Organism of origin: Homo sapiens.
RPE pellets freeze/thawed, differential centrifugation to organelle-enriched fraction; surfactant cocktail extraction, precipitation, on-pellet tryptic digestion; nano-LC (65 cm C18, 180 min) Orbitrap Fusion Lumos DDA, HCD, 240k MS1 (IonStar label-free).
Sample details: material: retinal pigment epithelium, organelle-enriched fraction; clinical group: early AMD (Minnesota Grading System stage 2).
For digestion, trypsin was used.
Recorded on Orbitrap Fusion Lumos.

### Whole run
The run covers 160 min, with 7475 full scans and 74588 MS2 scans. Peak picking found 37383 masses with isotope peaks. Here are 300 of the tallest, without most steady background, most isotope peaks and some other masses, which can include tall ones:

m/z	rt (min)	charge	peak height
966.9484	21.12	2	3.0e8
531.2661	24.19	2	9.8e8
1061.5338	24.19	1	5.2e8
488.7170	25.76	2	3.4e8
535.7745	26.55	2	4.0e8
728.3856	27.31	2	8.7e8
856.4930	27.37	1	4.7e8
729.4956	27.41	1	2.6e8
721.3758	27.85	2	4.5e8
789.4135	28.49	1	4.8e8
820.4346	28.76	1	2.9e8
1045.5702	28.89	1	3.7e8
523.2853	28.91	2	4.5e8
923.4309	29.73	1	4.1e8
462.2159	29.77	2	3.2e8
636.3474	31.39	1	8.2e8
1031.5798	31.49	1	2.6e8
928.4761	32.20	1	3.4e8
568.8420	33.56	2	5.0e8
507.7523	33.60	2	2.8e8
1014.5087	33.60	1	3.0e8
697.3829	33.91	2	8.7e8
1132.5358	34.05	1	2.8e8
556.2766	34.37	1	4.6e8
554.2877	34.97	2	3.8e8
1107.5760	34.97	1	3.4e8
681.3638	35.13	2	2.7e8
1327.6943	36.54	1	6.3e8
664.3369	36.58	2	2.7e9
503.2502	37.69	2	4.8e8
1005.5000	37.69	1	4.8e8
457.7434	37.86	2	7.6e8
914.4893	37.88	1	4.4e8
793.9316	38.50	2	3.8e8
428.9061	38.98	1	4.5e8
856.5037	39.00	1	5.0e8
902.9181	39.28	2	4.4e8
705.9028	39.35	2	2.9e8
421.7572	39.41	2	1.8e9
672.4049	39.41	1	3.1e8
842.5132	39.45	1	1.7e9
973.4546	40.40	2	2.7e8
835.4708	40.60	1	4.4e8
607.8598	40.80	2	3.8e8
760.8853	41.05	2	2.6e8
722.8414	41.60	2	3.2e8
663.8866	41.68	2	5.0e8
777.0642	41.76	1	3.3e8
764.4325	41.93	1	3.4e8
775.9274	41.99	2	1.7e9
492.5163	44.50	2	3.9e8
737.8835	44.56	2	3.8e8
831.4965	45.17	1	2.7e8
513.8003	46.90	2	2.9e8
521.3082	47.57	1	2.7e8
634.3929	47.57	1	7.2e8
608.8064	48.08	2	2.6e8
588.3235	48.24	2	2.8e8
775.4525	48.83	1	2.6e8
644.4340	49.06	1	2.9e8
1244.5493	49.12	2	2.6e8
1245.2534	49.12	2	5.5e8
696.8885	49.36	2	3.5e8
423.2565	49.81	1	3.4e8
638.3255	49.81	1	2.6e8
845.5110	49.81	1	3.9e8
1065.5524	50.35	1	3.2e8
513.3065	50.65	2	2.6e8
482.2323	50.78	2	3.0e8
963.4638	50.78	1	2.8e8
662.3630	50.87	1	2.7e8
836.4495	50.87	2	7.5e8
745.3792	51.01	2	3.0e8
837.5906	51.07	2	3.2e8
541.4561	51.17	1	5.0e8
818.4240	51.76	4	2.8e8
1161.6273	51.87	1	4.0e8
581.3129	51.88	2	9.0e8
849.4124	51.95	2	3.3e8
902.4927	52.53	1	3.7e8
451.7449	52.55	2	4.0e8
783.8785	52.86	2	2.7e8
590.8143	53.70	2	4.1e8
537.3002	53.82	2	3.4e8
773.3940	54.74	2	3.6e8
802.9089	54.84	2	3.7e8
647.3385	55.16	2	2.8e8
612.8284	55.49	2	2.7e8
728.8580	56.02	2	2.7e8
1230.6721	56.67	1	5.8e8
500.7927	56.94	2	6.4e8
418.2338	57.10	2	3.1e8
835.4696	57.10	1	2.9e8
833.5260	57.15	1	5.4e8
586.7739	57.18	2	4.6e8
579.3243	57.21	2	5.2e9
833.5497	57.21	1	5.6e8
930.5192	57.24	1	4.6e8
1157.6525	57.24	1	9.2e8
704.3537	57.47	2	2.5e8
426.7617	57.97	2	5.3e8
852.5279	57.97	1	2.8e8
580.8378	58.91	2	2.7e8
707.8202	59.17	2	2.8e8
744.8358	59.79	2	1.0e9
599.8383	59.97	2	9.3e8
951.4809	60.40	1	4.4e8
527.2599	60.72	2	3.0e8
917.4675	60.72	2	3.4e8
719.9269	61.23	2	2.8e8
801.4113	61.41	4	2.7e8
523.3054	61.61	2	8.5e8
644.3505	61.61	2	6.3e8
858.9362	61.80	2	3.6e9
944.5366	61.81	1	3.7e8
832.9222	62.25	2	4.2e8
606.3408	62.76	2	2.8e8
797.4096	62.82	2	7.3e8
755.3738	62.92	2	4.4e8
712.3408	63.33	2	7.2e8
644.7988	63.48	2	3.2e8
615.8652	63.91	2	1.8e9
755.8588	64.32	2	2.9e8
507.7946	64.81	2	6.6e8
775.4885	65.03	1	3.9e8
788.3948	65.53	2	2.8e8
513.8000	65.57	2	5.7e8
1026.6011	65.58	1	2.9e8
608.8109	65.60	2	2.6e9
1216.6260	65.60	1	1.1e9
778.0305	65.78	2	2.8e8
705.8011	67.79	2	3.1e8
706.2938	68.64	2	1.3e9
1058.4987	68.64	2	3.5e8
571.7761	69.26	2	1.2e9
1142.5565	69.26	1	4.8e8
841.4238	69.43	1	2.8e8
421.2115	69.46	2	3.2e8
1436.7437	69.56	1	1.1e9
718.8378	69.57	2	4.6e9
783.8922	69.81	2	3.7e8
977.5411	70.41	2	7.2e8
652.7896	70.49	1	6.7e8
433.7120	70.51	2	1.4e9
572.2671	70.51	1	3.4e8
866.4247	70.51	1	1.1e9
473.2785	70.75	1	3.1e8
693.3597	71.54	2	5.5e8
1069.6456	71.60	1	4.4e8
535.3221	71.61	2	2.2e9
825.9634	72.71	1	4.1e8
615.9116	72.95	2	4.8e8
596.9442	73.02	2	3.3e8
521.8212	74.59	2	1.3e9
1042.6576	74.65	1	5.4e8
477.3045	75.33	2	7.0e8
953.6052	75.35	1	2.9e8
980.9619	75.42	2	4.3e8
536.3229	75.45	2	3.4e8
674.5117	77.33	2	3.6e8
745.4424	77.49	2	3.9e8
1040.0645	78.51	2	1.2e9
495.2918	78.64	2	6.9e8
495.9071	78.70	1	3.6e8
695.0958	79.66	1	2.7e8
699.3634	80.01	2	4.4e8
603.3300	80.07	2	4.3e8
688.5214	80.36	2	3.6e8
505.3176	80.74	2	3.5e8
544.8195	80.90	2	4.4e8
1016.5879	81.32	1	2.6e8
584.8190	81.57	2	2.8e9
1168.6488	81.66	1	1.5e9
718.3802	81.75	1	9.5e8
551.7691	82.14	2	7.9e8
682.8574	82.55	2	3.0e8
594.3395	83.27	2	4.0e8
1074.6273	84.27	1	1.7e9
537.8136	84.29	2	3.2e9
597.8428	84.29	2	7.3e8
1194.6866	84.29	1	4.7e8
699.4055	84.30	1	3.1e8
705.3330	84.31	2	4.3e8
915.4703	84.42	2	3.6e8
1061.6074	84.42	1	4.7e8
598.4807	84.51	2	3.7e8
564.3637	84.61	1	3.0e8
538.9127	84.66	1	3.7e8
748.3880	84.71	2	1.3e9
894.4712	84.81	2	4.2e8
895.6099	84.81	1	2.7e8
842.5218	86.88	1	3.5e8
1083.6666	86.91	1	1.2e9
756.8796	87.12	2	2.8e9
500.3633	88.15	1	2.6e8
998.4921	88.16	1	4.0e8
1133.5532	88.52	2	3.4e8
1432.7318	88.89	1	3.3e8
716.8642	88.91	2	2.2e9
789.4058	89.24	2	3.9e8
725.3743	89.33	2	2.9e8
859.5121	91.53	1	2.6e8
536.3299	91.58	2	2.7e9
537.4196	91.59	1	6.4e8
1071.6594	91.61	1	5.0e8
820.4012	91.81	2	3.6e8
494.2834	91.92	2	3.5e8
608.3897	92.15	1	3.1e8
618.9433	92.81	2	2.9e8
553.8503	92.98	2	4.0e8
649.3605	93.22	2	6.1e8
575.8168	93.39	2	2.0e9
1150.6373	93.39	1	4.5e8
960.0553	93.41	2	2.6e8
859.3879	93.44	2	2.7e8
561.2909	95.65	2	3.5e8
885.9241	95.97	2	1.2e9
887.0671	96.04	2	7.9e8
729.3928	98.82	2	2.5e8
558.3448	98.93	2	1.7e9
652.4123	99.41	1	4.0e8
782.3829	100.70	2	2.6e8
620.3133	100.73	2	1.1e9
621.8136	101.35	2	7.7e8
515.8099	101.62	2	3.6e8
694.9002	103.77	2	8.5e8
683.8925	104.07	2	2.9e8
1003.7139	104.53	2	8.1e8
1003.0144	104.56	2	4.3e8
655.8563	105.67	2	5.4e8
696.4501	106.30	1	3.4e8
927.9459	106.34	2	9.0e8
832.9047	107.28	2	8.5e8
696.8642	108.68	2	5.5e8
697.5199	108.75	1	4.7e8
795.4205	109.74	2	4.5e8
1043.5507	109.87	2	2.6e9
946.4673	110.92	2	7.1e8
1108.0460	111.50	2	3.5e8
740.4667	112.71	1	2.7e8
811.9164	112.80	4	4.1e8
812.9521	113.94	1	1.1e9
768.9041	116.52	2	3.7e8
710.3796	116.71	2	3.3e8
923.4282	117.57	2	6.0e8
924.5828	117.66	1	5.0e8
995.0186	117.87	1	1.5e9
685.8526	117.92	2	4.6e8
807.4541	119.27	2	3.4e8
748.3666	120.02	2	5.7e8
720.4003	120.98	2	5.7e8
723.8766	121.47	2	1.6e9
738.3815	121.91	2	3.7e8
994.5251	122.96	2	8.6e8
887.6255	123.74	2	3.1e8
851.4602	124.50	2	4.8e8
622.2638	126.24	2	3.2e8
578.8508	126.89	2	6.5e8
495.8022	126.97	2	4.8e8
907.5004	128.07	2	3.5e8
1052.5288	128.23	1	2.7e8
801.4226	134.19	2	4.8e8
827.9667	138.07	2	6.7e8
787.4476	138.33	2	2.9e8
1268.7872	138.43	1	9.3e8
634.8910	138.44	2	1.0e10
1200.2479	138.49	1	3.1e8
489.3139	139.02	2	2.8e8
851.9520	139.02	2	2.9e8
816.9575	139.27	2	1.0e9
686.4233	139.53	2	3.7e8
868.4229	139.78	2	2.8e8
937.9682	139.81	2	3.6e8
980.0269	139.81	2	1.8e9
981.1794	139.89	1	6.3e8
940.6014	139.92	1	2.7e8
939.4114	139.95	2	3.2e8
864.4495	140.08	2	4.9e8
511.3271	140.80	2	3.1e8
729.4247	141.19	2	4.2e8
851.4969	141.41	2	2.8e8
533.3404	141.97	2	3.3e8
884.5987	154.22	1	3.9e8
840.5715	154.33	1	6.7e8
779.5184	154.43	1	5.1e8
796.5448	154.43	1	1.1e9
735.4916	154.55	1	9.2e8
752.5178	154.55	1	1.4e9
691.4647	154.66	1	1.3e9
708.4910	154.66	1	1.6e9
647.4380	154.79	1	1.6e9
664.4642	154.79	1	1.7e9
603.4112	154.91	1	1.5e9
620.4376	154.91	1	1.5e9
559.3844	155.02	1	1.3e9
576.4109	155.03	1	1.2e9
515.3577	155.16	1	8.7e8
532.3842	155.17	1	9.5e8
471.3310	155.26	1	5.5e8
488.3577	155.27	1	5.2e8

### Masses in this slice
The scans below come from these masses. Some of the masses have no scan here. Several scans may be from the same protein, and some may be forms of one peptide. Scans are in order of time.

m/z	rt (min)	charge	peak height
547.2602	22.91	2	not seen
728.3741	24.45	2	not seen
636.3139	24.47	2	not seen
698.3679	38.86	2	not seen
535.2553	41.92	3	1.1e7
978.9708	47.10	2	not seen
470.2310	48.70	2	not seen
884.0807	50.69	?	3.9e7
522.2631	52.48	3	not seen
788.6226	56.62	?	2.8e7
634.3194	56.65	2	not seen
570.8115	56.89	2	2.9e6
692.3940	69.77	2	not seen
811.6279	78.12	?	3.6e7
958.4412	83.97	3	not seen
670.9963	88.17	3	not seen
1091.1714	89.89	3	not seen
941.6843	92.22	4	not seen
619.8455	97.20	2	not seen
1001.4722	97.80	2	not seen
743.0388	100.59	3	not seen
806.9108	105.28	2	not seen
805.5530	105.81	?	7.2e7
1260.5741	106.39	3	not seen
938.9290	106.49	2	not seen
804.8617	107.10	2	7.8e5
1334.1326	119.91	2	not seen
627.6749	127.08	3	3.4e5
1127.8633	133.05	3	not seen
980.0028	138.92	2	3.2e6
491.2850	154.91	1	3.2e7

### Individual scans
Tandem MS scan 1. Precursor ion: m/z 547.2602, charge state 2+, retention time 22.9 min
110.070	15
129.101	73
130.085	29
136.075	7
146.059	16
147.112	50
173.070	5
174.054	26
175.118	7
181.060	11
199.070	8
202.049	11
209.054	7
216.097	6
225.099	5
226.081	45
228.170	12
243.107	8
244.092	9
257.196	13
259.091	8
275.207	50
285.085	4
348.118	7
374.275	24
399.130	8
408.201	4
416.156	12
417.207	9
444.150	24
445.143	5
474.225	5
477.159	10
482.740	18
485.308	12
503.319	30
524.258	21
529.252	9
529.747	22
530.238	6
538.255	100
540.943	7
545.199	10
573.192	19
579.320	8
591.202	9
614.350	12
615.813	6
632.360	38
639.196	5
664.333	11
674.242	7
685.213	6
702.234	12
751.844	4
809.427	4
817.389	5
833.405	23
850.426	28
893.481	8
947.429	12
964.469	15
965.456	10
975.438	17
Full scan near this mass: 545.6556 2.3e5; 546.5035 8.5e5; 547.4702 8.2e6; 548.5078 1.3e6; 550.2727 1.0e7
Explained peaks: 147.112 y1, 275.207 y2, 374.275 y3, 503.319 y4, 632.360 y5, 850.426 y6, 964.469 y7, 482.740 y7^2+, 244.092 b2, 591.202 b4, 129.101 y1-18, 130.085 y1-17, 257.196 y2-18, 485.308 y4-18, 614.350 y5-18, 833.405 y6-17, 417.207 y6-17^2+, 474.225 y7-17^2+, 226.081 b2-18, 444.150 b3-18, 573.192 b4-18, 702.234 b5-18, 216.097 a2, 538.255 parent-18^2+, 228.170 int. VK, 259.091 int. EE, 348.118 int. W[Dioxidation]E, 477.159 int. W[Dioxidation]EE
Matches:
* ENW[Dioxidation]EEVKK (confidence 90%)
From: Retinoid isomerohydrolase (RPE65, Q16518)

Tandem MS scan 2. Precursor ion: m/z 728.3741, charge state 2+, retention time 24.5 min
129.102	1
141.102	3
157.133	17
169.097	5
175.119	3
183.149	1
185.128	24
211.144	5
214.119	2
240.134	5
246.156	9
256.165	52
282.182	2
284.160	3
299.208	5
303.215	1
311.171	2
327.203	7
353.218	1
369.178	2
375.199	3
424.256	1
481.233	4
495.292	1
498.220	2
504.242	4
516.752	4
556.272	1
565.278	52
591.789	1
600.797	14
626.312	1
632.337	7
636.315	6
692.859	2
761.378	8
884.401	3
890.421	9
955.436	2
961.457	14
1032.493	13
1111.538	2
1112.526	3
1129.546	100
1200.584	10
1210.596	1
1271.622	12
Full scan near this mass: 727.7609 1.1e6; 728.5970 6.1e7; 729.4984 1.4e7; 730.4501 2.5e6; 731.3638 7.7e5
Explained peaks: 175.119 y1, 246.156 y2, 375.199 y3, 504.242 y4, 632.337 y5, 761.378 y6, 890.421 y7, 961.457 y8, 481.233 y8^2+, 1032.493 y9, 516.752 y9^2+, 1129.546 y10, 565.278 y10^2+, 1200.584 y11, 600.797 y11^2+, 1271.622 y12, 636.315 y12^2+, 692.859 y13^2+, 185.128 b2, 256.165 b3, 327.203 b4, 424.256 b5, 495.292 b6, 1210.596 b12, 1111.538 y10-18, 1112.526 y10-17, 556.272 y10-18^2+, 591.789 y11-18^2+, 157.133 a2, 299.208 a4, 141.102 int. AP-28, 169.097 int. AP, 240.134 int. AAP, 311.171 int. AAPA, 353.218 int. LAAP, 369.178 int. PAAE, 498.220 int. PAAEE, 626.312 int. PAAEEK
Matches:
* ALAAPAAEEKEEAR (confidence 99%)
From: Large neutral amino acids transporter small subunit 1 (SLC7A5, Q01650)

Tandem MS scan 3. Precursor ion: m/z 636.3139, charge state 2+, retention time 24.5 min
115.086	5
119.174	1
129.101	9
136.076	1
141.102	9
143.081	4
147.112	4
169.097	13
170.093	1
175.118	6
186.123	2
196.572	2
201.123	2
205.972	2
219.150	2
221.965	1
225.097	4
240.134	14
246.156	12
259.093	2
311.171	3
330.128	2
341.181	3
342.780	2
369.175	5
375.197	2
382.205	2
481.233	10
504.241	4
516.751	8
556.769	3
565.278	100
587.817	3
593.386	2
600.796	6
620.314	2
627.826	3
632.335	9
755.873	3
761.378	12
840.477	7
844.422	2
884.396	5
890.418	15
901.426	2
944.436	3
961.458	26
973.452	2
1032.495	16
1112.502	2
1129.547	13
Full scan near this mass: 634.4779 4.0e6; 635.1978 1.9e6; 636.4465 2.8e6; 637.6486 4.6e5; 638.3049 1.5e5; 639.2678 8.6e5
Relative to scan 2, the neutral mass is about 184.12 Da lighter. The peaks in common include that scan's y7, y8, y8^2+, y9, y9^2+, y10, y10^2+ and y11^2+. Moved by the same mass: that scan's b4 to 143.081 (b2 here), b5 to 240.134 (b3 here), b6 to 311.171 (b4 here).
Explained peaks: 175.118 y1, 246.156 y2, 375.197 y3, 504.241 y4, 632.335 y5, 761.378 y6, 890.418 y7, 961.458 y8, 481.233 y8^2+, 1032.495 y9, 516.751 y9^2+, 1129.547 y10, 565.278 y10^2+, 600.796 y11^2+, 143.081 b2, 240.134 b3, 311.171 b4, 382.205 b5, 944.436 y8-17, 556.769 y10-17^2+, 115.086 a2, 141.102 int. AP-28, 169.097 int. AP, 259.093 int. EE, 330.128 int. AEE, 369.175 int. PAAE
Matches:
* AAPAAEEKEEAR (confidence 99%)
From: Large neutral amino acids transporter small subunit 1 (SLC7A5, Q01650)

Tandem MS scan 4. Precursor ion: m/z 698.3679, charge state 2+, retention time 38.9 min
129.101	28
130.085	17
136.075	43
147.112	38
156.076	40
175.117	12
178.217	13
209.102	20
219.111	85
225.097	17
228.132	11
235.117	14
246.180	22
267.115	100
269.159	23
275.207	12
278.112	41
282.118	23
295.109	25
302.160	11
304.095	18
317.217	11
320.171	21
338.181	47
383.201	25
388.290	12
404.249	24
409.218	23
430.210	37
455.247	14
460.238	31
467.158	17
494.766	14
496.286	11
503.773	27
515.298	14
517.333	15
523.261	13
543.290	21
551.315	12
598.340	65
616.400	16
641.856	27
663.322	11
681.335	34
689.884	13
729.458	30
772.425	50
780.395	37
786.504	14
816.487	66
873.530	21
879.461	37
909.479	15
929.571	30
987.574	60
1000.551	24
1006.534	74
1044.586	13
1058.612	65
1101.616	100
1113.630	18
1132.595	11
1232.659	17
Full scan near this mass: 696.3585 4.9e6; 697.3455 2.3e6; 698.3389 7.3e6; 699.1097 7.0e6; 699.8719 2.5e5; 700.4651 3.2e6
Explained peaks: 147.112 y1, 275.207 y2, 388.290 y3, 729.458 y7, 816.487 y8, 929.571 y9, 1044.586 y10, 1101.616 y11, 551.315 y11^2+, 1232.659 y12, 295.109 b2, 467.158 b4, 129.101 y1-18, 130.085 y1-17, 267.115 a2, 304.095 int. MGD, 136.075 immonium Y
Matches:
* YMGDLSGGQVLKK (confidence 99%)
From: Heme oxygenase 2 (HMOX2, P30519)
Likely also present: LSHANSAVVLSAVK (2+), giving 246.180 y2, 317.217 y3, 338.181 b3, 404.249 y4, 409.218 b4, 517.333 y5, 523.261 b5, 616.400 y6, 780.395 b8, 786.504 y8, 873.530 y9, 879.461 b9, 987.574 y10, 1058.612 y11

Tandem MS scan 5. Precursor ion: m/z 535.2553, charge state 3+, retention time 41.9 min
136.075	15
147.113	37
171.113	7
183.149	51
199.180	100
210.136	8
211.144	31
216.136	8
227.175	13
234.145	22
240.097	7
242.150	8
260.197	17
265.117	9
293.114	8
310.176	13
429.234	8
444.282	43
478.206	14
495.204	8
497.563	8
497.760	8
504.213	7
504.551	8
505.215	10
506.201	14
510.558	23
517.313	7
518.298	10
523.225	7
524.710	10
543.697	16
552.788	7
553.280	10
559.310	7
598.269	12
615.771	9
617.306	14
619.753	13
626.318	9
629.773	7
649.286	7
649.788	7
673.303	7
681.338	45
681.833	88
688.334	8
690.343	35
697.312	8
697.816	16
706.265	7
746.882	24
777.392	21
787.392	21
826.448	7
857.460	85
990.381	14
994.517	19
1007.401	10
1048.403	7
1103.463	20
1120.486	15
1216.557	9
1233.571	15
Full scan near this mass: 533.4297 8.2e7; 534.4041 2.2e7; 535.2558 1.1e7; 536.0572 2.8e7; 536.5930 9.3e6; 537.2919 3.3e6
Explained peaks: 147.113 y1, 234.145 y2, 444.282 y4, 559.310 y5, 697.312 y12^2+, 497.563 y13^3+, 211.144 b2, 523.225 b9^2+, 216.136 y2-18, 183.149 a2
Matches:
* IPPLQADKEDPISK with an iron(III) ion in place of three protons (+52.911 Da) (unlocalised) (confidence 40%)
From: Retinoid isomerohydrolase (RPE65, Q16518), if the peptide is right

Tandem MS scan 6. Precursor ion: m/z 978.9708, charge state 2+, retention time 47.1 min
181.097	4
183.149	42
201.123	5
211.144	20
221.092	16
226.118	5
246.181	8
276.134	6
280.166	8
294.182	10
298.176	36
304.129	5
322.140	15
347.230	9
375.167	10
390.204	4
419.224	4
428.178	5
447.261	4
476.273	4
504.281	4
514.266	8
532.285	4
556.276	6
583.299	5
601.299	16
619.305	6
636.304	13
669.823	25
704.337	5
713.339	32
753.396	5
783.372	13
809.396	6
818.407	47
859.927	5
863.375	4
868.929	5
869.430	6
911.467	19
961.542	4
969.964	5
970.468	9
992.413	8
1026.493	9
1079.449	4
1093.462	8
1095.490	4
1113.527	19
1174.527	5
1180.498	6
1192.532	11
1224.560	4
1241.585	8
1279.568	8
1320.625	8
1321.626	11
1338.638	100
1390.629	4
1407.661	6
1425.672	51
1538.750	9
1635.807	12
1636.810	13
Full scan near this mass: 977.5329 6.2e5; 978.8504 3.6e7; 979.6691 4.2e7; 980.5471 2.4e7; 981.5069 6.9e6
Explained peaks: 246.181 y2, 347.230 y3, 476.273 y4, 636.304 y5, 783.372 y6, 911.467 y7, 1026.493 y8, 1113.527 y9, 1241.585 y10, 1338.638 y11, 669.823 y11^2+, 1425.672 y12, 713.339 y12^2+, 1538.750 y13, 1635.807 y14, 818.407 y14^2+, 868.929 y15^2+, 221.092 b2, 322.140 b3, 619.305 b6, 1224.560 y10-17, 1320.625 y11-18, 1407.661 y12-18, 704.337 y12-18^2+, 809.396 y14-18^2+, 859.927 y15-18^2+, 304.129 b3-18, 514.266 b5-18, 601.299 b6-18, 969.964 parent-18^2+, 970.468 parent-17^2+, 183.149 int. PI-28, 201.123 int. IS, 211.144 int. PI, 226.118 int. PQ, 280.166 int. PIS-18, 298.176 int. PIS, 428.178 int. PQSD, 556.276 int. PQSDK, 869.430 y15^2+ isotope, 1321.626 y11-18 isotope, 1636.810 y14 isotope
Matches:
* YGTPISPQSDKFC[Carbamidomethyl]ETVK (confidence 99%)
From: Lecithin retinol acyltransferase (LRAT, O95237)

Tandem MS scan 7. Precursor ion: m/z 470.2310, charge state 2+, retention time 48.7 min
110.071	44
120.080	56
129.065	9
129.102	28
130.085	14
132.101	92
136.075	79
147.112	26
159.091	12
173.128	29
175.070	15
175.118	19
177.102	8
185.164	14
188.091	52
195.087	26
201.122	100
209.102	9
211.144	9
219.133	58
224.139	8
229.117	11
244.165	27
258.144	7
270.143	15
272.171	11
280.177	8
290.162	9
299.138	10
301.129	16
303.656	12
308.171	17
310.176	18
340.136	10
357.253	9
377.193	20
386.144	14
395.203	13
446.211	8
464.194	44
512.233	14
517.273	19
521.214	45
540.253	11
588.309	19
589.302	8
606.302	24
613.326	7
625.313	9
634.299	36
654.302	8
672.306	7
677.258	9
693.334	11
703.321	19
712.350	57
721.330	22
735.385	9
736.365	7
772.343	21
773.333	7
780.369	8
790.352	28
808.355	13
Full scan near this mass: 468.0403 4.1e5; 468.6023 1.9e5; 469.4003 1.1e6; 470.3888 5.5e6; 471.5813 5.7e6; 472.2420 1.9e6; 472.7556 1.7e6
Explained peaks: 132.101 y1, 219.133 y2, 613.326 y6, 464.194 b3, 521.214 b4, 634.299 b5, 721.330 b6, 808.355 b7, 201.122 y2-18, 703.321 b6-18, 790.352 b7-18, 299.138 a2, 606.302 a5, 693.334 a6, 780.369 a7, 175.070 int. SS, 195.087 int. HG, 258.144 int. GLS, 301.129 int. YH, 308.171 int. HGL, 395.203 int. HGLS, 110.071 immonium H, 136.075 immonium Y
Matches:
* YYHGLSSL (confidence 99%)
From: Coiled-coil-helix-coiled-coil-helix domain-containing protein 10, mitochondrial (CHCHD10, Q8WYQ3)

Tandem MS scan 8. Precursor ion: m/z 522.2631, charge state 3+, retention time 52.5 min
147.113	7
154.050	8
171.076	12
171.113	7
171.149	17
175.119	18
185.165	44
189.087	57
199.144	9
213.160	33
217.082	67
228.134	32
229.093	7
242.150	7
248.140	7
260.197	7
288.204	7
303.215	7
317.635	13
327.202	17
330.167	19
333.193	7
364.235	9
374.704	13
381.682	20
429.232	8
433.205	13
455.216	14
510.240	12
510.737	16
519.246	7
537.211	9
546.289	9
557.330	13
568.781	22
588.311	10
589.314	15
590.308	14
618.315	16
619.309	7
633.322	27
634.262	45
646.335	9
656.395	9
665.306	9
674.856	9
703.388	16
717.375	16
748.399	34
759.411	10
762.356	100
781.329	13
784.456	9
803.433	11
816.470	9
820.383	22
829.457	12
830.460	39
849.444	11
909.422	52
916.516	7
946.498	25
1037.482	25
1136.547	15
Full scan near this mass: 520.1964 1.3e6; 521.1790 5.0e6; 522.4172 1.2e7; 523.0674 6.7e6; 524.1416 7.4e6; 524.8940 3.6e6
Explained peaks: no assignments
Matches: unidentified

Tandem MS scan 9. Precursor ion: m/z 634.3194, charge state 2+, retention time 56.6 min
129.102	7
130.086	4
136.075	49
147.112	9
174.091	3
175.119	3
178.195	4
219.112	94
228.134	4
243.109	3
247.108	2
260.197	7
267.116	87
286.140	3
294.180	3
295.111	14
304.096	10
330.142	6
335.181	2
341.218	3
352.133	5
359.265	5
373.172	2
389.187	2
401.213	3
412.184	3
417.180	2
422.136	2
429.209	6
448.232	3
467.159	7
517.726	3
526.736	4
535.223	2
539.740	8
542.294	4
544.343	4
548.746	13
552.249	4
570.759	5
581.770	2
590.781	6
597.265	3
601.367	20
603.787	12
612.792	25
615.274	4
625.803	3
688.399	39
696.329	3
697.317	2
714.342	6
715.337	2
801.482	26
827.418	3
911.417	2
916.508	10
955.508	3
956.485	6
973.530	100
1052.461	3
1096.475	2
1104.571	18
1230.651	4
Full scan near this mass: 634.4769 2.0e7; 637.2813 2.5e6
Compared with scan 4, the neutral mass is about 128.10 Da lighter. Shared peaks include that scan's b2, b4 and y1. Shifted by that mass: scan 4's y3 to 260.197 (y2 here), y7 to 601.367 (y6 here), y8 to 688.399 (y7 here), y9 to 801.482 (y8 here), y10 to 916.508 (y9 here).
Explained peaks: 147.112 y1, 260.197 y2, 359.265 y3, 544.343 y5, 601.367 y6, 688.399 y7, 801.482 y8, 916.508 y9, 973.530 y10, 1104.571 y11, 295.111 b2, 352.133 b3, 467.159 b4, 129.102 y1-18, 130.086 y1-17, 267.116 a2, 625.803 parent-17^2+, 228.134 int. QV, 243.109 int. GGQ, 286.140 int. GDL, 304.096 int. MGD, 330.142 int. SGGQ, 341.218 int. QVL, 373.172 int. GDLS, 417.180 int. MGDL, 136.075 immonium Y
Matches:
* YMGDLSGGQVLK (confidence 99%)
From: Heme oxygenase 2 (HMOX2, P30519)

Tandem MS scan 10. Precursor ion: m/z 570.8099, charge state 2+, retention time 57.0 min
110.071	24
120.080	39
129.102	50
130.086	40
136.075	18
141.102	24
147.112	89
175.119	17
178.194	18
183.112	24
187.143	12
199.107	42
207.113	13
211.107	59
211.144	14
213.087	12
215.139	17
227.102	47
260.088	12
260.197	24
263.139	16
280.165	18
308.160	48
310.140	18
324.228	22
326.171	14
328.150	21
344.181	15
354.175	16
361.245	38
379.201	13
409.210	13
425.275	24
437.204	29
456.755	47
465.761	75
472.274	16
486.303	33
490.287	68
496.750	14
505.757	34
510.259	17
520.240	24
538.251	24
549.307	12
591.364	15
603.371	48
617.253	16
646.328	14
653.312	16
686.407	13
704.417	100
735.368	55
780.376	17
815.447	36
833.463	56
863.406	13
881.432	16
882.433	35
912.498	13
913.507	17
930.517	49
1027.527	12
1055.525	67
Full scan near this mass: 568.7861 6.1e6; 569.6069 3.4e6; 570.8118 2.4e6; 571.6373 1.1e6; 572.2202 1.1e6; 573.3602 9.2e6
Explained peaks: 147.112 y1, 260.197 y2, 361.245 y3, 490.287 y4, 603.371 y5, 704.417 y6, 833.463 y7, 930.517 y8, 465.761 y8^2+, 1027.527 y9, 211.107 b2, 308.160 b3, 437.204 b4, 538.251 b5, 780.376 b7, 881.432 b8, 129.102 y1-18, 130.086 y1-17, 472.274 y4-18, 686.407 y6-18, 815.447 y7-18, 912.498 y8-18, 456.755 y8-18^2+, 505.757 y9-17^2+, 520.240 b5-18, 863.406 b8-18, 183.112 a2, 280.165 a3, 409.210 a4, 510.259 a5, 187.143 int. TL-28, 199.107 int. PE-28, 215.139 int. TL, 227.102 int. PE, 310.140 int. PET-18, 326.171 int. ETL-18, 328.150 int. PET, 344.181 int. ETL
Matches:
* IN[Ammonia-loss]PETLETIK (confidence 75%)
From: Retinoid isomerohydrolase (RPE65, Q16518), if the peptide is right

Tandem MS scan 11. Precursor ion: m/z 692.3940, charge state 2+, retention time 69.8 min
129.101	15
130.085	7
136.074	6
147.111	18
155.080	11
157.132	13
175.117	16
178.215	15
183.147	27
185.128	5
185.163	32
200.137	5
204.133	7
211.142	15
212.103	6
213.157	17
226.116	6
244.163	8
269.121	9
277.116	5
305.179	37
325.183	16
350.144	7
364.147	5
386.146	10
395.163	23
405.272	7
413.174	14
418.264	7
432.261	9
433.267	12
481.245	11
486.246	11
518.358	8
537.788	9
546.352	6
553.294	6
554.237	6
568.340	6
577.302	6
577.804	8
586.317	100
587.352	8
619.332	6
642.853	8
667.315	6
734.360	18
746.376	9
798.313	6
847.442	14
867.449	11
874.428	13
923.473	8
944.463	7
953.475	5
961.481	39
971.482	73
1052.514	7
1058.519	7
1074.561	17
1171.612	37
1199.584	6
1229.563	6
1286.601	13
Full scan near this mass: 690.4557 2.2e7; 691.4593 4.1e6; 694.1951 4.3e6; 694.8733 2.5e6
Explained peaks: 147.111 y1, 204.133 y2, 305.179 y3, 619.332 y6, 734.360 y7, 847.442 y8, 961.481 y9, 481.245 y9^2+, 1074.561 y10, 537.788 y10^2+, 1171.612 y11, 586.317 y11^2+, 642.853 y12^2+, 213.157 b2, 129.101 y1-18, 130.085 y1-17, 944.463 y9-17, 577.302 y11-18^2+, 577.804 y11-17^2+, 185.163 a2, 183.147 int. LP-28, 200.137 int. KA, 211.142 int. LP, 325.183 int. PLN, 553.294 int. PLNID
Matches:
* VLPLNIDKADTGK (confidence 99%)
From: Retinoid isomerohydrolase (RPE65, Q16518)

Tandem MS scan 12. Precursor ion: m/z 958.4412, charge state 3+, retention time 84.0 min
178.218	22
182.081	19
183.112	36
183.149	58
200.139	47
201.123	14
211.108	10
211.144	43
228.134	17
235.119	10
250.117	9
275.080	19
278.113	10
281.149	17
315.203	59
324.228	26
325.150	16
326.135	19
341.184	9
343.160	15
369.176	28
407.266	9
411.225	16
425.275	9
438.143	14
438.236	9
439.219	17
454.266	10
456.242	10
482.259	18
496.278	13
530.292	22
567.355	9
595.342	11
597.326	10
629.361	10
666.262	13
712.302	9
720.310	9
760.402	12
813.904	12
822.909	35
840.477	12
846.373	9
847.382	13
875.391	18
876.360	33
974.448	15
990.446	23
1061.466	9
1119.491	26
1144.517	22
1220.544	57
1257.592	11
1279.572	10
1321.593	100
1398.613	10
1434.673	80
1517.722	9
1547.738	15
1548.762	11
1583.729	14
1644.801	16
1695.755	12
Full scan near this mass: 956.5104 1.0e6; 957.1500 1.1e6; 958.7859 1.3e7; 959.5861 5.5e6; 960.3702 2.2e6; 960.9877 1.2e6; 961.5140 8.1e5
Explained peaks: 182.081 y1, 281.149 y2, 439.219 y4, 1144.517 y10, 1695.755 y16, 228.134 b2, 343.160 b3, 456.242 b4, 211.108 b2-17, 325.150 b3-18, 326.135 b3-17, 438.236 b4-18, 712.302 b6-18, 876.360 b7-17, 974.448 b8-18, 1061.466 b9-18, 200.139 a2, 438.143 int. C[Carbamidomethyl]NY
Matches:
* QVDLC[Carbamidomethyl]NYVSVNGATAHPHIENDGTVY (confidence 90%)
From: Retinoid isomerohydrolase (RPE65, Q16518)

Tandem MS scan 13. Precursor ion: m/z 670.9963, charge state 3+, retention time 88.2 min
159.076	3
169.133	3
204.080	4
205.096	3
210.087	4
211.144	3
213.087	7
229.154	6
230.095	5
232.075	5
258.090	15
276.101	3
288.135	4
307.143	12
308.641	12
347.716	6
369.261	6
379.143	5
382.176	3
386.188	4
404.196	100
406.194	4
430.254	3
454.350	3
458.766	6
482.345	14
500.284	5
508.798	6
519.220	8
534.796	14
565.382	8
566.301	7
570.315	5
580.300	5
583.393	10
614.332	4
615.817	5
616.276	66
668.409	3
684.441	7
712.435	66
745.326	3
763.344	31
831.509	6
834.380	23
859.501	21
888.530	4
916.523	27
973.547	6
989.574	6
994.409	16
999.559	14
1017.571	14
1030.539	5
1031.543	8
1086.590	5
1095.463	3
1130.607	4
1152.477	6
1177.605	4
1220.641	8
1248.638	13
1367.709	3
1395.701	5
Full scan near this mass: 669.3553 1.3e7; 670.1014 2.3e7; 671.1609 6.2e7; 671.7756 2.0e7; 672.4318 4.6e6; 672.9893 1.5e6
Explained peaks: 307.143 y2, 404.196 y3, 519.220 y4, 616.276 y5, 308.641 y5^2+, 763.344 y6, 382.176 y6^2+, 834.380 y7, 994.409 y8, 1095.463 y9, 1152.477 y10, 369.261 b3, 482.345 b4, 583.393 b5, 712.435 b6, 859.501 b7, 430.254 b7^2+, 916.523 b8, 458.766 b8^2+, 1017.571 b9, 1177.605 b10, 1248.638 b11, 1395.701 b12, 386.188 y3-18, 565.382 b5-18, 347.716 b6-18^2+, 999.559 b9-18, 500.284 b9-18^2+, 580.300 b10-18^2+, 615.817 b11-18^2+, 454.350 a4, 684.441 a6, 831.509 a7, 888.530 a8, 989.574 a9, 1220.641 a11, 1367.709 a12, 159.076 int. GT, 204.080 int. C[Carbamidomethyl]A-28, 205.096 int. FG, 213.087 int. PD, 230.095 int. PC[Carbamidomethyl]-28, 232.075 int. C[Carbamidomethyl]A, 258.090 int. PC[Carbamidomethyl], 379.143 int. C[Carbamidomethyl]AF
Matches:
* RIVITEFGTC[Carbamidomethyl]AFPDPC[Carbamidomethyl]K (confidence 99%)
From: Retinoid isomerohydrolase (RPE65, Q16518)

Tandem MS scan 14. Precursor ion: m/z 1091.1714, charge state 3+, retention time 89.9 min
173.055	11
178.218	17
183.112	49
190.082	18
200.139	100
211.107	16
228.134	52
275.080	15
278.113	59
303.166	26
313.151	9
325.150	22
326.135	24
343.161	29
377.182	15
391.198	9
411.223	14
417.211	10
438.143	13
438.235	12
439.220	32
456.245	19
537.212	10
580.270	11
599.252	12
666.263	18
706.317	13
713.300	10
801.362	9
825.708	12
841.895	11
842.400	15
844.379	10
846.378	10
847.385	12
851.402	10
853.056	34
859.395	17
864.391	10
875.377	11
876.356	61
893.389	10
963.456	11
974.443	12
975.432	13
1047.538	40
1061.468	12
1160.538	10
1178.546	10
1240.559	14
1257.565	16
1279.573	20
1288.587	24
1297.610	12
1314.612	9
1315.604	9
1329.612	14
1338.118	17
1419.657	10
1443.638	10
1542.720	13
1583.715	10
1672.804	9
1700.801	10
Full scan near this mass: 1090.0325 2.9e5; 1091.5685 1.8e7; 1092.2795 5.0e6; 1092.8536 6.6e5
Against scan 12, the neutral mass is about 398.19 Da heavier. Recurring here: scan 12's b2, b3 and b4. Moved by the same mass: scan 12's y1 to 580.270 (y5 here), y10 to 1542.720 (y14 here).
Explained peaks: 190.082 y2, 303.166 y3, 417.211 y4, 580.270 y5, 1542.720 y14, 228.134 b2, 343.161 b3, 456.245 b4, 893.389 b7, 1178.546 b10, 1160.538 b21^2+, 173.055 y2-17, 211.107 b2-17, 325.150 b3-18, 326.135 b3-17, 438.235 b4-18, 439.220 b4-17, 599.252 b5-17, 713.300 b6-17, 875.377 b7-18, 876.356 b7-17, 974.443 b8-18, 975.432 b8-17, 1061.468 b9-18, 1288.587 b24-17^2+, 1338.118 b25-17^2+, 1419.657 b26-17^2+, 200.139 a2, 275.080 int. C[Carbamidomethyl]N, 278.113 int. NY, 377.182 int. NYV, 391.198 int. YNI, 438.143 int. C[Carbamidomethyl]NY, 537.212 int. C[Carbamidomethyl]NYV, 706.317 int. PHIEND
Matches:
* QVDLC[Carbamidomethyl]NYVSVNGATAHPHIENDGTVYNIGN (confidence 90%)
From: Retinoid isomerohydrolase (RPE65, Q16518)

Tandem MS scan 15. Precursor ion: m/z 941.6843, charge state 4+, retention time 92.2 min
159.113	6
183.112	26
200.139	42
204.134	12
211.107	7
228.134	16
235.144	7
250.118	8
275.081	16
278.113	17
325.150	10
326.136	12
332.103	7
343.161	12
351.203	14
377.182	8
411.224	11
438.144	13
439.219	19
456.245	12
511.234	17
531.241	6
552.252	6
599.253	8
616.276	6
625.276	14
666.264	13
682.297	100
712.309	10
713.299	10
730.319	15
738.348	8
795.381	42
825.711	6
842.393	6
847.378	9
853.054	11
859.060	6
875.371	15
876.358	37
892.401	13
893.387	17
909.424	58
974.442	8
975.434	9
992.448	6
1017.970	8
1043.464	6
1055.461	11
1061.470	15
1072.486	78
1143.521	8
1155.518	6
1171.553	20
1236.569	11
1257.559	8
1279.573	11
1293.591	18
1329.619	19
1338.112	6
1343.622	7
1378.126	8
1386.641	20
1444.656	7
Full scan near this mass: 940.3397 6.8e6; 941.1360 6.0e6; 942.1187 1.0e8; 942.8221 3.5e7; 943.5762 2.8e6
Relative to scan 14, this peptide measures about 492.22 Da heavier. The peaks in common include that scan's b2, b3, b4 and b7. Shifted by that mass: scan 14's y2 to 682.297 (y6 here), y3 to 795.381 (y7 here), y4 to 909.424 (y8 here), y5 to 1072.486 (y9 here).
Explained peaks: 204.134 y2, 351.203 y3, 511.234 y4, 625.276 y5, 682.297 y6, 795.381 y7, 909.424 y8, 1072.486 y9, 1171.553 y10, 1329.619 y12, 1444.656 y13, 1017.970 y18^2+, 1236.569 y23^2+, 1293.591 y24^2+, 1386.641 y26^2+, 228.134 b2, 343.161 b3, 456.245 b4, 616.276 b5, 730.319 b6, 893.387 b7, 992.448 b8, 892.401 y8-17, 1055.461 y9-17, 1378.126 y26-17^2+, 211.107 b2-17, 325.150 b3-18, 326.136 b3-17, 439.219 b4-17, 599.253 b5-17, 712.309 b6-18, 875.371 b7-18, 876.358 b7-17, 974.442 b8-18, 1061.470 b9-18, 1338.112 b25-17^2+, 200.139 a2, 250.118 int. NY-28, 275.081 int. C[Carbamidomethyl]N, 278.113 int. NY, 332.103 int. GNC[Carbamidomethyl], 377.182 int. NYV, 438.144 int. C[Carbamidomethyl]NY
Matches:
* QVDLC[Carbamidomethyl]NYVSVNGATAHPHIENDGTVYNIGNC[Carbamidomethyl]FGK (confidence 99%)
From: Retinoid isomerohydrolase (RPE65, Q16518)

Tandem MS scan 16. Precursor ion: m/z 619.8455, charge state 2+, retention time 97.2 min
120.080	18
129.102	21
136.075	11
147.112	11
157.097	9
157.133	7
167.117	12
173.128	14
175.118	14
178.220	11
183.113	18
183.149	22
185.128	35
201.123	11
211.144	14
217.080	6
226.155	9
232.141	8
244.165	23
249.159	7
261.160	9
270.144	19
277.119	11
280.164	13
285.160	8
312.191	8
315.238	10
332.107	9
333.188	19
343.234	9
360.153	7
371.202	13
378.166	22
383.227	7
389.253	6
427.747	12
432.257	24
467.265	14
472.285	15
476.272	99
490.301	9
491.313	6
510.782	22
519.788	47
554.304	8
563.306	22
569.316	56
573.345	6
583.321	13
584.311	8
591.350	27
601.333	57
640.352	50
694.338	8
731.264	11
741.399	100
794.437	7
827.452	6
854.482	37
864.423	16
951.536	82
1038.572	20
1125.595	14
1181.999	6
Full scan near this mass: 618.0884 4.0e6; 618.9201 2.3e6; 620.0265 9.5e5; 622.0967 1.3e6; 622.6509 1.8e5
Explained peaks: 175.118 y1, 232.141 y2, 333.188 y3, 432.257 y4, 569.316 y5, 640.352 y6, 741.399 y7, 371.202 y7^2+, 854.482 y8, 427.747 y8^2+, 951.536 y9, 476.272 y9^2+, 1038.572 y10, 519.788 y10^2+, 1125.595 y11, 563.306 y11^2+, 201.123 b2, 467.265 y9-18^2+, 510.782 y10-18^2+, 554.304 y11-18^2+, 183.113 b2-18, 270.144 b3-18, 173.128 a2, 183.149 int. PL-28, 211.144 int. PL, 312.191 int. PLT, 383.227 int. PLTA
Matches:
* LSSPLTAHVTGR (confidence 99%)
From: Retinoid isomerohydrolase (RPE65, Q16518)

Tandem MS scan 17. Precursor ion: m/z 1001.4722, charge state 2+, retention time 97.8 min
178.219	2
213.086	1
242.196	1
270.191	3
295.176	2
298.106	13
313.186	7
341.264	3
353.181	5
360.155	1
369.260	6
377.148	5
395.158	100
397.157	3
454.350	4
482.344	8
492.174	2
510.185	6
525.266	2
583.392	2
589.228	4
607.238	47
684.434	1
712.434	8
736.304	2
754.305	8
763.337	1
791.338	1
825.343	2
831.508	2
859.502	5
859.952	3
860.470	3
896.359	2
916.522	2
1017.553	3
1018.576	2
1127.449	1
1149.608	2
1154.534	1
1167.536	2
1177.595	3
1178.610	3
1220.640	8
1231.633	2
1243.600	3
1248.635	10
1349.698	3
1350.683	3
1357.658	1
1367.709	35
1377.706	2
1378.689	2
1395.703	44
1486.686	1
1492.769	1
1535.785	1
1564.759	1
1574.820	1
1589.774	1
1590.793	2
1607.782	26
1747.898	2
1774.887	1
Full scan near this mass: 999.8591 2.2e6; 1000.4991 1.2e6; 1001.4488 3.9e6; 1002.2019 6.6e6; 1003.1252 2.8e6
Relative to scan 13, this peptide measures about 9.04 Da lighter. Shared peaks include that scan's b4, b5, b6, b7, b8, b10, b11 and b12. Shifted by that mass: scan 13's y2 to 298.106, y3 to 395.158, y4 to 510.185, y5 to 607.238, y6 to 754.305.
Explained peaks: 298.106 y2, 395.158 y3, 510.185 y4, 607.238 y5, 754.305 y6, 825.343 y7, 270.191 b2, 369.260 b3, 482.344 b4, 583.392 b5, 712.434 b6, 859.502 b7, 916.522 b8, 1177.595 b10, 1248.635 b11, 1395.703 b12, 1492.769 b13, 1607.782 b14, 377.148 y3-18, 492.174 y4-18, 589.228 y5-18, 1377.706 b12-18, 1378.689 b12-17, 1589.774 b14-18, 242.196 a2, 341.264 a3, 454.350 a4, 684.434 a6, 831.508 a7, 1149.608 a10, 1220.640 a11, 1367.709 a12, 213.086 int. PD, 360.155 int. FPD
Matches:
* RIVITEFGTC[Carbamidomethyl]AFPDPC[Trioxidation]K (confidence 90%)
From: Retinoid isomerohydrolase (RPE65, Q16518)

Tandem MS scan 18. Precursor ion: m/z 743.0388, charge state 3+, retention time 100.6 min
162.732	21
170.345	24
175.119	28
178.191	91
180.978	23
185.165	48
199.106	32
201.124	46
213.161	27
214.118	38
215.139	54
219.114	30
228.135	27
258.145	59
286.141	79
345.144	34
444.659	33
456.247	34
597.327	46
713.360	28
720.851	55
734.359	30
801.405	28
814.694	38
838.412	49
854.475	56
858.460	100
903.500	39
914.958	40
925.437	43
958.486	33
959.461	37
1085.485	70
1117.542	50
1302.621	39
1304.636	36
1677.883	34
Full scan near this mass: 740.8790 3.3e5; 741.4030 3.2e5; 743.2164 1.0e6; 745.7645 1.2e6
Explained peaks: 858.460 y7, 1117.542 y10, 1302.621 y12, 914.958 y17^2+, 286.141 b3, 258.145 a3, 456.247 int. LDLN
Matches:
* DGLLDLNIANAGSDPKDLEEK (confidence 90%)
From: Cyclic nucleotide-gated channel alpha-1 (CNGA1, P29973)

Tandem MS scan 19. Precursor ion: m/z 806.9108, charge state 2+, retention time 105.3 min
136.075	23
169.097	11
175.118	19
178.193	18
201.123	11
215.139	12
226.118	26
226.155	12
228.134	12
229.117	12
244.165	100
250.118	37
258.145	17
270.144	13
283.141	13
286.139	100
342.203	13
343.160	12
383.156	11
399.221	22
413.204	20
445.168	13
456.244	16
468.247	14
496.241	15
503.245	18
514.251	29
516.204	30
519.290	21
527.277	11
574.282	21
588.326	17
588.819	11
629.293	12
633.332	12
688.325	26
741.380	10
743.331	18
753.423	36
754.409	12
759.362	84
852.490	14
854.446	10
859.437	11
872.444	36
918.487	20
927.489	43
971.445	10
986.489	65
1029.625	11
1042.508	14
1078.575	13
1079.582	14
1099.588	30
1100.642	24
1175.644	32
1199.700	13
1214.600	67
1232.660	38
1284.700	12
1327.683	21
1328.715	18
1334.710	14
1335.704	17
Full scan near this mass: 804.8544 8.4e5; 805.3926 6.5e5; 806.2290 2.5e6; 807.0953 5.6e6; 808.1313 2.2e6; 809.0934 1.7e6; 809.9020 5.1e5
Against scan 18, the neutral mass is about 614.29 Da lighter. The peaks in common include that scan's b3. Moved by the same mass: scan 18's y7 to 244.165 (y2 here), y10 to 503.245 (y5 here), y12 to 688.325 (y7 here).
Explained peaks: 244.165 y2, 503.245 y5, 574.282 y6, 688.325 y7, 759.362 y8, 872.444 y9, 986.489 y10, 1214.600 y12, 1327.683 y13, 286.139 b3, 399.221 b4, 514.251 b5, 741.380 b7, 226.155 y2-18, 496.241 b5-18, 258.145 a3, 201.123 int. LD-28, 228.134 int. LN, 229.117 int. LD, 342.203 int. LLD, 343.160 int. DLN, 456.244 int. LDLN
Matches:
* DGLLDLNIANAGSDPK (confidence 99%)
From: Cyclic nucleotide-gated channel alpha-1 (CNGA1, P29973)

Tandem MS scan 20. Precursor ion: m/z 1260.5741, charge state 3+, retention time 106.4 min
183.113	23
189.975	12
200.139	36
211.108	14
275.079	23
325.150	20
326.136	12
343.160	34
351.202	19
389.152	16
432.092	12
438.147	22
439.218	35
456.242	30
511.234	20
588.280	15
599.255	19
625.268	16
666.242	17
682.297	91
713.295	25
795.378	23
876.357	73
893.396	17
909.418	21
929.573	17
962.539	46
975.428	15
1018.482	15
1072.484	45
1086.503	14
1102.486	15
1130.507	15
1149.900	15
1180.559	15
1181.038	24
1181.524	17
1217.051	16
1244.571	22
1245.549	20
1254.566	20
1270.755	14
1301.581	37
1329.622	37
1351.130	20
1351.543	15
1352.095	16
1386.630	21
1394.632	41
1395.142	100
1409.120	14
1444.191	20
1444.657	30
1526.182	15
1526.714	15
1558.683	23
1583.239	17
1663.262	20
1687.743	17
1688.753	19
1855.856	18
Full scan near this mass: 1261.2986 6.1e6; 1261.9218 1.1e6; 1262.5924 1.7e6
Explained peaks: 351.202 y3, 511.234 y4, 625.268 y5, 682.297 y6, 795.378 y7, 909.418 y8, 1072.484 y9, 1329.622 y12, 1444.657 y13, 1558.683 y14, 1687.743 y15, 1180.559 y21^2+, 1244.571 y23^2+, 1301.581 y24^2+, 1351.130 y25^2+, 1394.632 y26^2+, 1444.191 y27^2+, 343.160 b3, 456.242 b4, 893.396 b7, 1254.566 b23^2+, 211.108 b2-17, 325.150 b3-18, 326.136 b3-17, 439.218 b4-17, 599.255 b5-17, 713.295 b6-17, 876.357 b7-17, 975.428 b8-17, 1217.051 b22-18^2+, 1245.549 b23-18^2+, 200.139 a2, 275.079 int. C[Carbamidomethyl]N, 438.147 int. C[Carbamidomethyl]NY, 1395.142 y26^2+ isotope, 1688.753 y15 isotope
Matches:
* QVDLC[Carbamidomethyl]NYVSVNGATAHP[Oxidation]HIENDGTVYNIGNC[Carbamidomethyl]FGK (confidence 25%)
* QVDLC[Carbamidomethyl]NYVSVNGATAH[Oxidation]PHIENDGTVYNIGNC[Carbamidomethyl]FGK (confidence 20%)
* QVDLC[Carbamidomethyl]NYVSVNGATAHPH[Oxidation]IENDGTVYNIGNC[Carbamidomethyl]FGK (confidence 20%)
Localization is not certain.
From: Retinoid isomerohydrolase (RPE65, Q16518), if the peptide is right

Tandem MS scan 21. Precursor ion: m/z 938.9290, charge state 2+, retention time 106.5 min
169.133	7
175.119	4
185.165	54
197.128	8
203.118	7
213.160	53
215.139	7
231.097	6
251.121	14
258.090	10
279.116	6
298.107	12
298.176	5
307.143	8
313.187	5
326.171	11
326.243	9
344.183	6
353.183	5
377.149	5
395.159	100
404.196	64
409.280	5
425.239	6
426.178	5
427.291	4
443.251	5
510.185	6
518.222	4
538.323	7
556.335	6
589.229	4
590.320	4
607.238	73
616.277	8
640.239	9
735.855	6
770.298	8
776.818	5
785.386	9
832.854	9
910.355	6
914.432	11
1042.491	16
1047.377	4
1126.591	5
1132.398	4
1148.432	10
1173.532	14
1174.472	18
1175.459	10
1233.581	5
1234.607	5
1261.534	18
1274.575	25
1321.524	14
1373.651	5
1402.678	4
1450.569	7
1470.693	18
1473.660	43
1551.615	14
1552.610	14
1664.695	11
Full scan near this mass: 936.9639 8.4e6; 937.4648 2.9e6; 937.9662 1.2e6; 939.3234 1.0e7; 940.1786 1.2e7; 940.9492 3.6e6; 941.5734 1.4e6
Explained peaks: 307.143 y2, 404.196 y3, 1174.472 y10, 1321.524 y11, 1450.569 y12, 1551.615 y13, 1664.695 y14, 832.854 y14^2+, 213.160 b2, 326.243 b3, 427.291 b4, 556.335 b5, 1473.660 b13, 409.280 b4-18, 538.323 b5-18, 185.165 a2, 326.171 int. ITE-18, 344.183 int. ITE, 443.251 int. VITE, 1552.610 y13 isotope
Matches:
* IVITEFGTC[Carbamidomethyl]AFPDPC[Carbamidomethyl]K and a sodium ion in place of a proton (+21.982 Da), position not fixed by the fragments (confidence 40%)
From: Retinoid isomerohydrolase (RPE65, Q16518), if the peptide is right

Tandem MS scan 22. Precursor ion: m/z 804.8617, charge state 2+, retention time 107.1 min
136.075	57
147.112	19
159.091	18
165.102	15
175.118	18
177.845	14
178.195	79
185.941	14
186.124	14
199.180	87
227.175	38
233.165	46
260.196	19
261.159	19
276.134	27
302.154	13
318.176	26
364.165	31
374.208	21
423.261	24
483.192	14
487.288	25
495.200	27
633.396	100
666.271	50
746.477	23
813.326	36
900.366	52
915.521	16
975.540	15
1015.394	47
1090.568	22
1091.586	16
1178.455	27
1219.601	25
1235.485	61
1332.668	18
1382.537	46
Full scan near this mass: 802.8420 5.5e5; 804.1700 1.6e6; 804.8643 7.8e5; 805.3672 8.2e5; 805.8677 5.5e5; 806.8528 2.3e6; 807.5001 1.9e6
Explained peaks: 147.112 y1, 364.165 y3, 495.200 y4, 666.271 y6, 813.326 y7, 900.366 y8, 1015.394 y9, 1178.455 y10, 1235.485 y11, 1382.537 y12, 227.175 b2, 186.124 y2-18, 199.180 a2, 233.165 int. LF-28, 261.159 int. LF, 136.075 immonium Y
Matches:
* LLFGYDSFGNMC[Carbamidomethyl]GK (confidence 99%)
From: Choline transporter-like protein 3 (SLC44A3, Q8N4M1)

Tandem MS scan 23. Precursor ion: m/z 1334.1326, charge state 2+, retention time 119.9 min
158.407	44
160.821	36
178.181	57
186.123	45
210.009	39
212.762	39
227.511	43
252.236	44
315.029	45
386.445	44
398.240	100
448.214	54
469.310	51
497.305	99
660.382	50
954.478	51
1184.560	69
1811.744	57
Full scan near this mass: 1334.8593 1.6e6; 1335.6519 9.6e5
Explained peaks: 1184.560 y10, 1811.744 y15, 398.240 b4, 497.305 b5, 660.382 b6, 469.310 a5
Matches:
* ALVNVYPVGEDYYAC[Carbamidomethyl]TETNFITK (confidence 60%)
From: Retinoid isomerohydrolase (RPE65, Q16518), if the peptide is right

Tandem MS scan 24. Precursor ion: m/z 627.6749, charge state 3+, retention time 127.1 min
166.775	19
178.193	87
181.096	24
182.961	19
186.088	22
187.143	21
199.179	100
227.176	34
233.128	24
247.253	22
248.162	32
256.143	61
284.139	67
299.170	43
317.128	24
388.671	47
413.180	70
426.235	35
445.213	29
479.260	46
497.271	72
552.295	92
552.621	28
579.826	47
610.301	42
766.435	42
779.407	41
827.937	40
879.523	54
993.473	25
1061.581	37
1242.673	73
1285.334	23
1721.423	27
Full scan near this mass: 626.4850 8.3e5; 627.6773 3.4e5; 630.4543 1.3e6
Explained peaks: 248.162 y2, 766.435 y6, 879.523 y7, 1242.673 y10, 779.407 y12^2+, 827.937 y13^2+, 227.176 b2, 199.179 a2, 413.180 int. PWE
Matches:
* ILPWEPEHLILEYTK (confidence 90%)
From: Mitoguardin 1 (MIGA1, Q8NAN2)

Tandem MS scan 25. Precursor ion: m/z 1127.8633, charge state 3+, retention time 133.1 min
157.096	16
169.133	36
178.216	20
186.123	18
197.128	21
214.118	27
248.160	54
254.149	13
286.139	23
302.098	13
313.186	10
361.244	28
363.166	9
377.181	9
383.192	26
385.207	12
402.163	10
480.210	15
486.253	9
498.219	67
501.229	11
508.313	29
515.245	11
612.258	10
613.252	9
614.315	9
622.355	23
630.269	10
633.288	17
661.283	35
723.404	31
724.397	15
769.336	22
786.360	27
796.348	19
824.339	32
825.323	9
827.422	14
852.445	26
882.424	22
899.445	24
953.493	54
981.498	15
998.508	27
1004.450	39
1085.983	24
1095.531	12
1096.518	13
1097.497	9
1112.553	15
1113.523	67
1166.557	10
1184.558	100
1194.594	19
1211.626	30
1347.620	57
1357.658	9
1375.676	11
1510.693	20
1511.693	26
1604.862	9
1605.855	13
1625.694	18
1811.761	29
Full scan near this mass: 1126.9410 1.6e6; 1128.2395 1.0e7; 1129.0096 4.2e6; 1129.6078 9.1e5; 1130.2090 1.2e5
Explained peaks: 248.160 y2, 361.244 y3, 508.313 y4, 622.355 y5, 723.404 y6, 852.445 y7, 953.493 y8, 1113.523 y9, 1184.558 y10, 1347.620 y11, 1510.693 y12, 1811.761 y15, 1004.450 y17^2+, 1085.983 y18^2+, 157.096 b2, 286.139 b3, 385.207 b4, 486.253 b5, 786.360 b8, 899.445 b9, 998.508 b10, 1112.553 b11, 1211.626 b12, 1166.557 y10-18, 769.336 b8-17, 882.424 b9-17, 1095.531 b11-17, 1194.594 b12-17, 1357.658 b13-17, 169.133 int. PV-28, 186.123 int. VN-28, 197.128 int. PV, 214.118 int. VN, 254.149 int. PVG, 302.098 int. GED, 313.186 int. VNV, 363.166 int. TNF, 377.181 int. NVY, 383.192 int. PVGE, 402.163 int. TDNA, 498.219 int. PVGED, 661.283 int. PVGEDY, 1511.693 y12 isotope
Matches:
* GVEVTDNALVNVYPVGEDYYAC[Carbamidomethyl]TETNFITK (confidence 99%)
From: Retinoid isomerohydrolase (RPE65, Q16518)

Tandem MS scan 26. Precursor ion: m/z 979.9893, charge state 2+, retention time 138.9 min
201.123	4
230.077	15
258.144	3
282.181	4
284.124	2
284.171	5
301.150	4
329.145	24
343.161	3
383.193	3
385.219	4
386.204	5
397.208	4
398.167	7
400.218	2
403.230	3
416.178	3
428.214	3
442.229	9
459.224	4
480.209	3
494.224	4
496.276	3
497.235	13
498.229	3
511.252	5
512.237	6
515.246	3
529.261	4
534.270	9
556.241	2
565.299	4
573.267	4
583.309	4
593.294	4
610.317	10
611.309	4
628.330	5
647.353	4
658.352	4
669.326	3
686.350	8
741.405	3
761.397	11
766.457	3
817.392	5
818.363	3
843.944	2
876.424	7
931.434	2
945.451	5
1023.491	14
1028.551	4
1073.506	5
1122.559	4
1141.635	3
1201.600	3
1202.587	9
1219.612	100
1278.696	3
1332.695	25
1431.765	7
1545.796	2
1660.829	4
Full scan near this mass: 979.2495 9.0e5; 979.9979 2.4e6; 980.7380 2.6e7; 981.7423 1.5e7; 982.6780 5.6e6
Explained peaks: 284.171 y2, 766.457 y7, 1028.551 y9, 1141.635 y10, 1278.696 y11, 931.434 b8
Matches:
* GSEPFYHLFDGQALLHK (confidence 80%)
From: Retinoid isomerohydrolase (RPE65, Q16518), if the peptide is right

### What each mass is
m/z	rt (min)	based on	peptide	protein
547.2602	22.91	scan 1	ENW[Dioxidation]EEVKK	RPE65
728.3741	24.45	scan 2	ALAAPAAEEKEEAR	SLC7A5
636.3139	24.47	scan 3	AAPAAEEKEEAR	SLC7A5
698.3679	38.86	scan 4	YMGDLSGGQVLKK	HMOX2
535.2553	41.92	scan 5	IPPLQADKEDPISK plus an iron(III) ion in place of three protons (+52.911 Da), site not determined (only a guess)	RPE65, if the peptide is right
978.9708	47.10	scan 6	YGTPISPQSDKFC[Carbamidomethyl]ETVK	LRAT
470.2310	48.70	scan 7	YYHGLSSL	CHCHD10
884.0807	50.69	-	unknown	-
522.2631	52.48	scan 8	unknown	-
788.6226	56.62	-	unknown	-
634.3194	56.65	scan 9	YMGDLSGGQVLK	HMOX2
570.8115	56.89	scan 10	IN[Ammonia-loss]PETLETIK (uncertain)	RPE65, if the peptide is right
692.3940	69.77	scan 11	VLPLNIDKADTGK	RPE65
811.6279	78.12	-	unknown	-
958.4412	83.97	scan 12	QVDLC[Carbamidomethyl]NYVSVNGATAHPHIENDGTVY	RPE65
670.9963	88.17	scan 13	RIVITEFGTC[Carbamidomethyl]AFPDPC[Carbamidomethyl]K	RPE65
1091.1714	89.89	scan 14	QVDLC[Carbamidomethyl]NYVSVNGATAHPHIENDGTVYNIGN	RPE65
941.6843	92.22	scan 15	QVDLC[Carbamidomethyl]NYVSVNGATAHPHIENDGTVYNIGNC[Carbamidomethyl]FGK	RPE65
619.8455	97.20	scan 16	LSSPLTAHVTGR	RPE65
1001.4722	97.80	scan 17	RIVITEFGTC[Carbamidomethyl]AFPDPC[Trioxidation]K	RPE65
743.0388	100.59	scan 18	DGLLDLNIANAGSDPKDLEEK	CNGA1
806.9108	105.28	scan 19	DGLLDLNIANAGSDPK	CNGA1
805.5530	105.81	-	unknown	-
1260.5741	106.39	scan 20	QVDLC[Carbamidomethyl]NYVSVNGATAHP[Oxidation]HIENDGTVYNIGNC[Carbamidomethyl]FGK (only a guess)	RPE65, if the peptide is right
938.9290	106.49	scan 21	IVITEFGTC[Carbamidomethyl]AFPDPC[Carbamidomethyl]K with a sodium ion in place of a proton (+21.982 Da) (unlocalised) (only a guess)	RPE65, if the peptide is right
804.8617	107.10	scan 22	LLFGYDSFGNMC[Carbamidomethyl]GK	SLC44A3
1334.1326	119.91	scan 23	ALVNVYPVGEDYYAC[Carbamidomethyl]TETNFITK (uncertain)	RPE65, if the peptide is right
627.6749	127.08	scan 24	ILPWEPEHLILEYTK	MIGA1
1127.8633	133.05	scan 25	GVEVTDNALVNVYPVGEDYYAC[Carbamidomethyl]TETNFITK	RPE65
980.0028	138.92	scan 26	GSEPFYHLFDGQALLHK (uncertain)	RPE65, if the peptide is right
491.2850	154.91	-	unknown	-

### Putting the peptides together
- Scans 1, 11, 12, 13, 14, 15, 16, 17 and 25: 8 peptides of Retinoid isomerohydrolase (RPE65, Q16518). These scans cover residues 22-33, 97-113, 125-154, 165-198, 348-355 and 369-381 of its 533 residues. Scans 5, 10, 20, 21, 23 and 26 may belong here too.
- Scans 2 and 3: 2 peptides of Large neutral amino acids transporter small subunit 1 (SLC7A5, Q01650). These scans cover residues 10-23 of its 507 residues.
- Scans 4 and 9: 2 peptides of Heme oxygenase 2 (HMOX2, P30519). These scans cover residues 157-169 of its 316 residues.
- Scans 18 and 19: 2 peptides of Cyclic nucleotide-gated channel alpha-1 (CNGA1, P29973). These scans cover residues 602-622 of its 686 residues.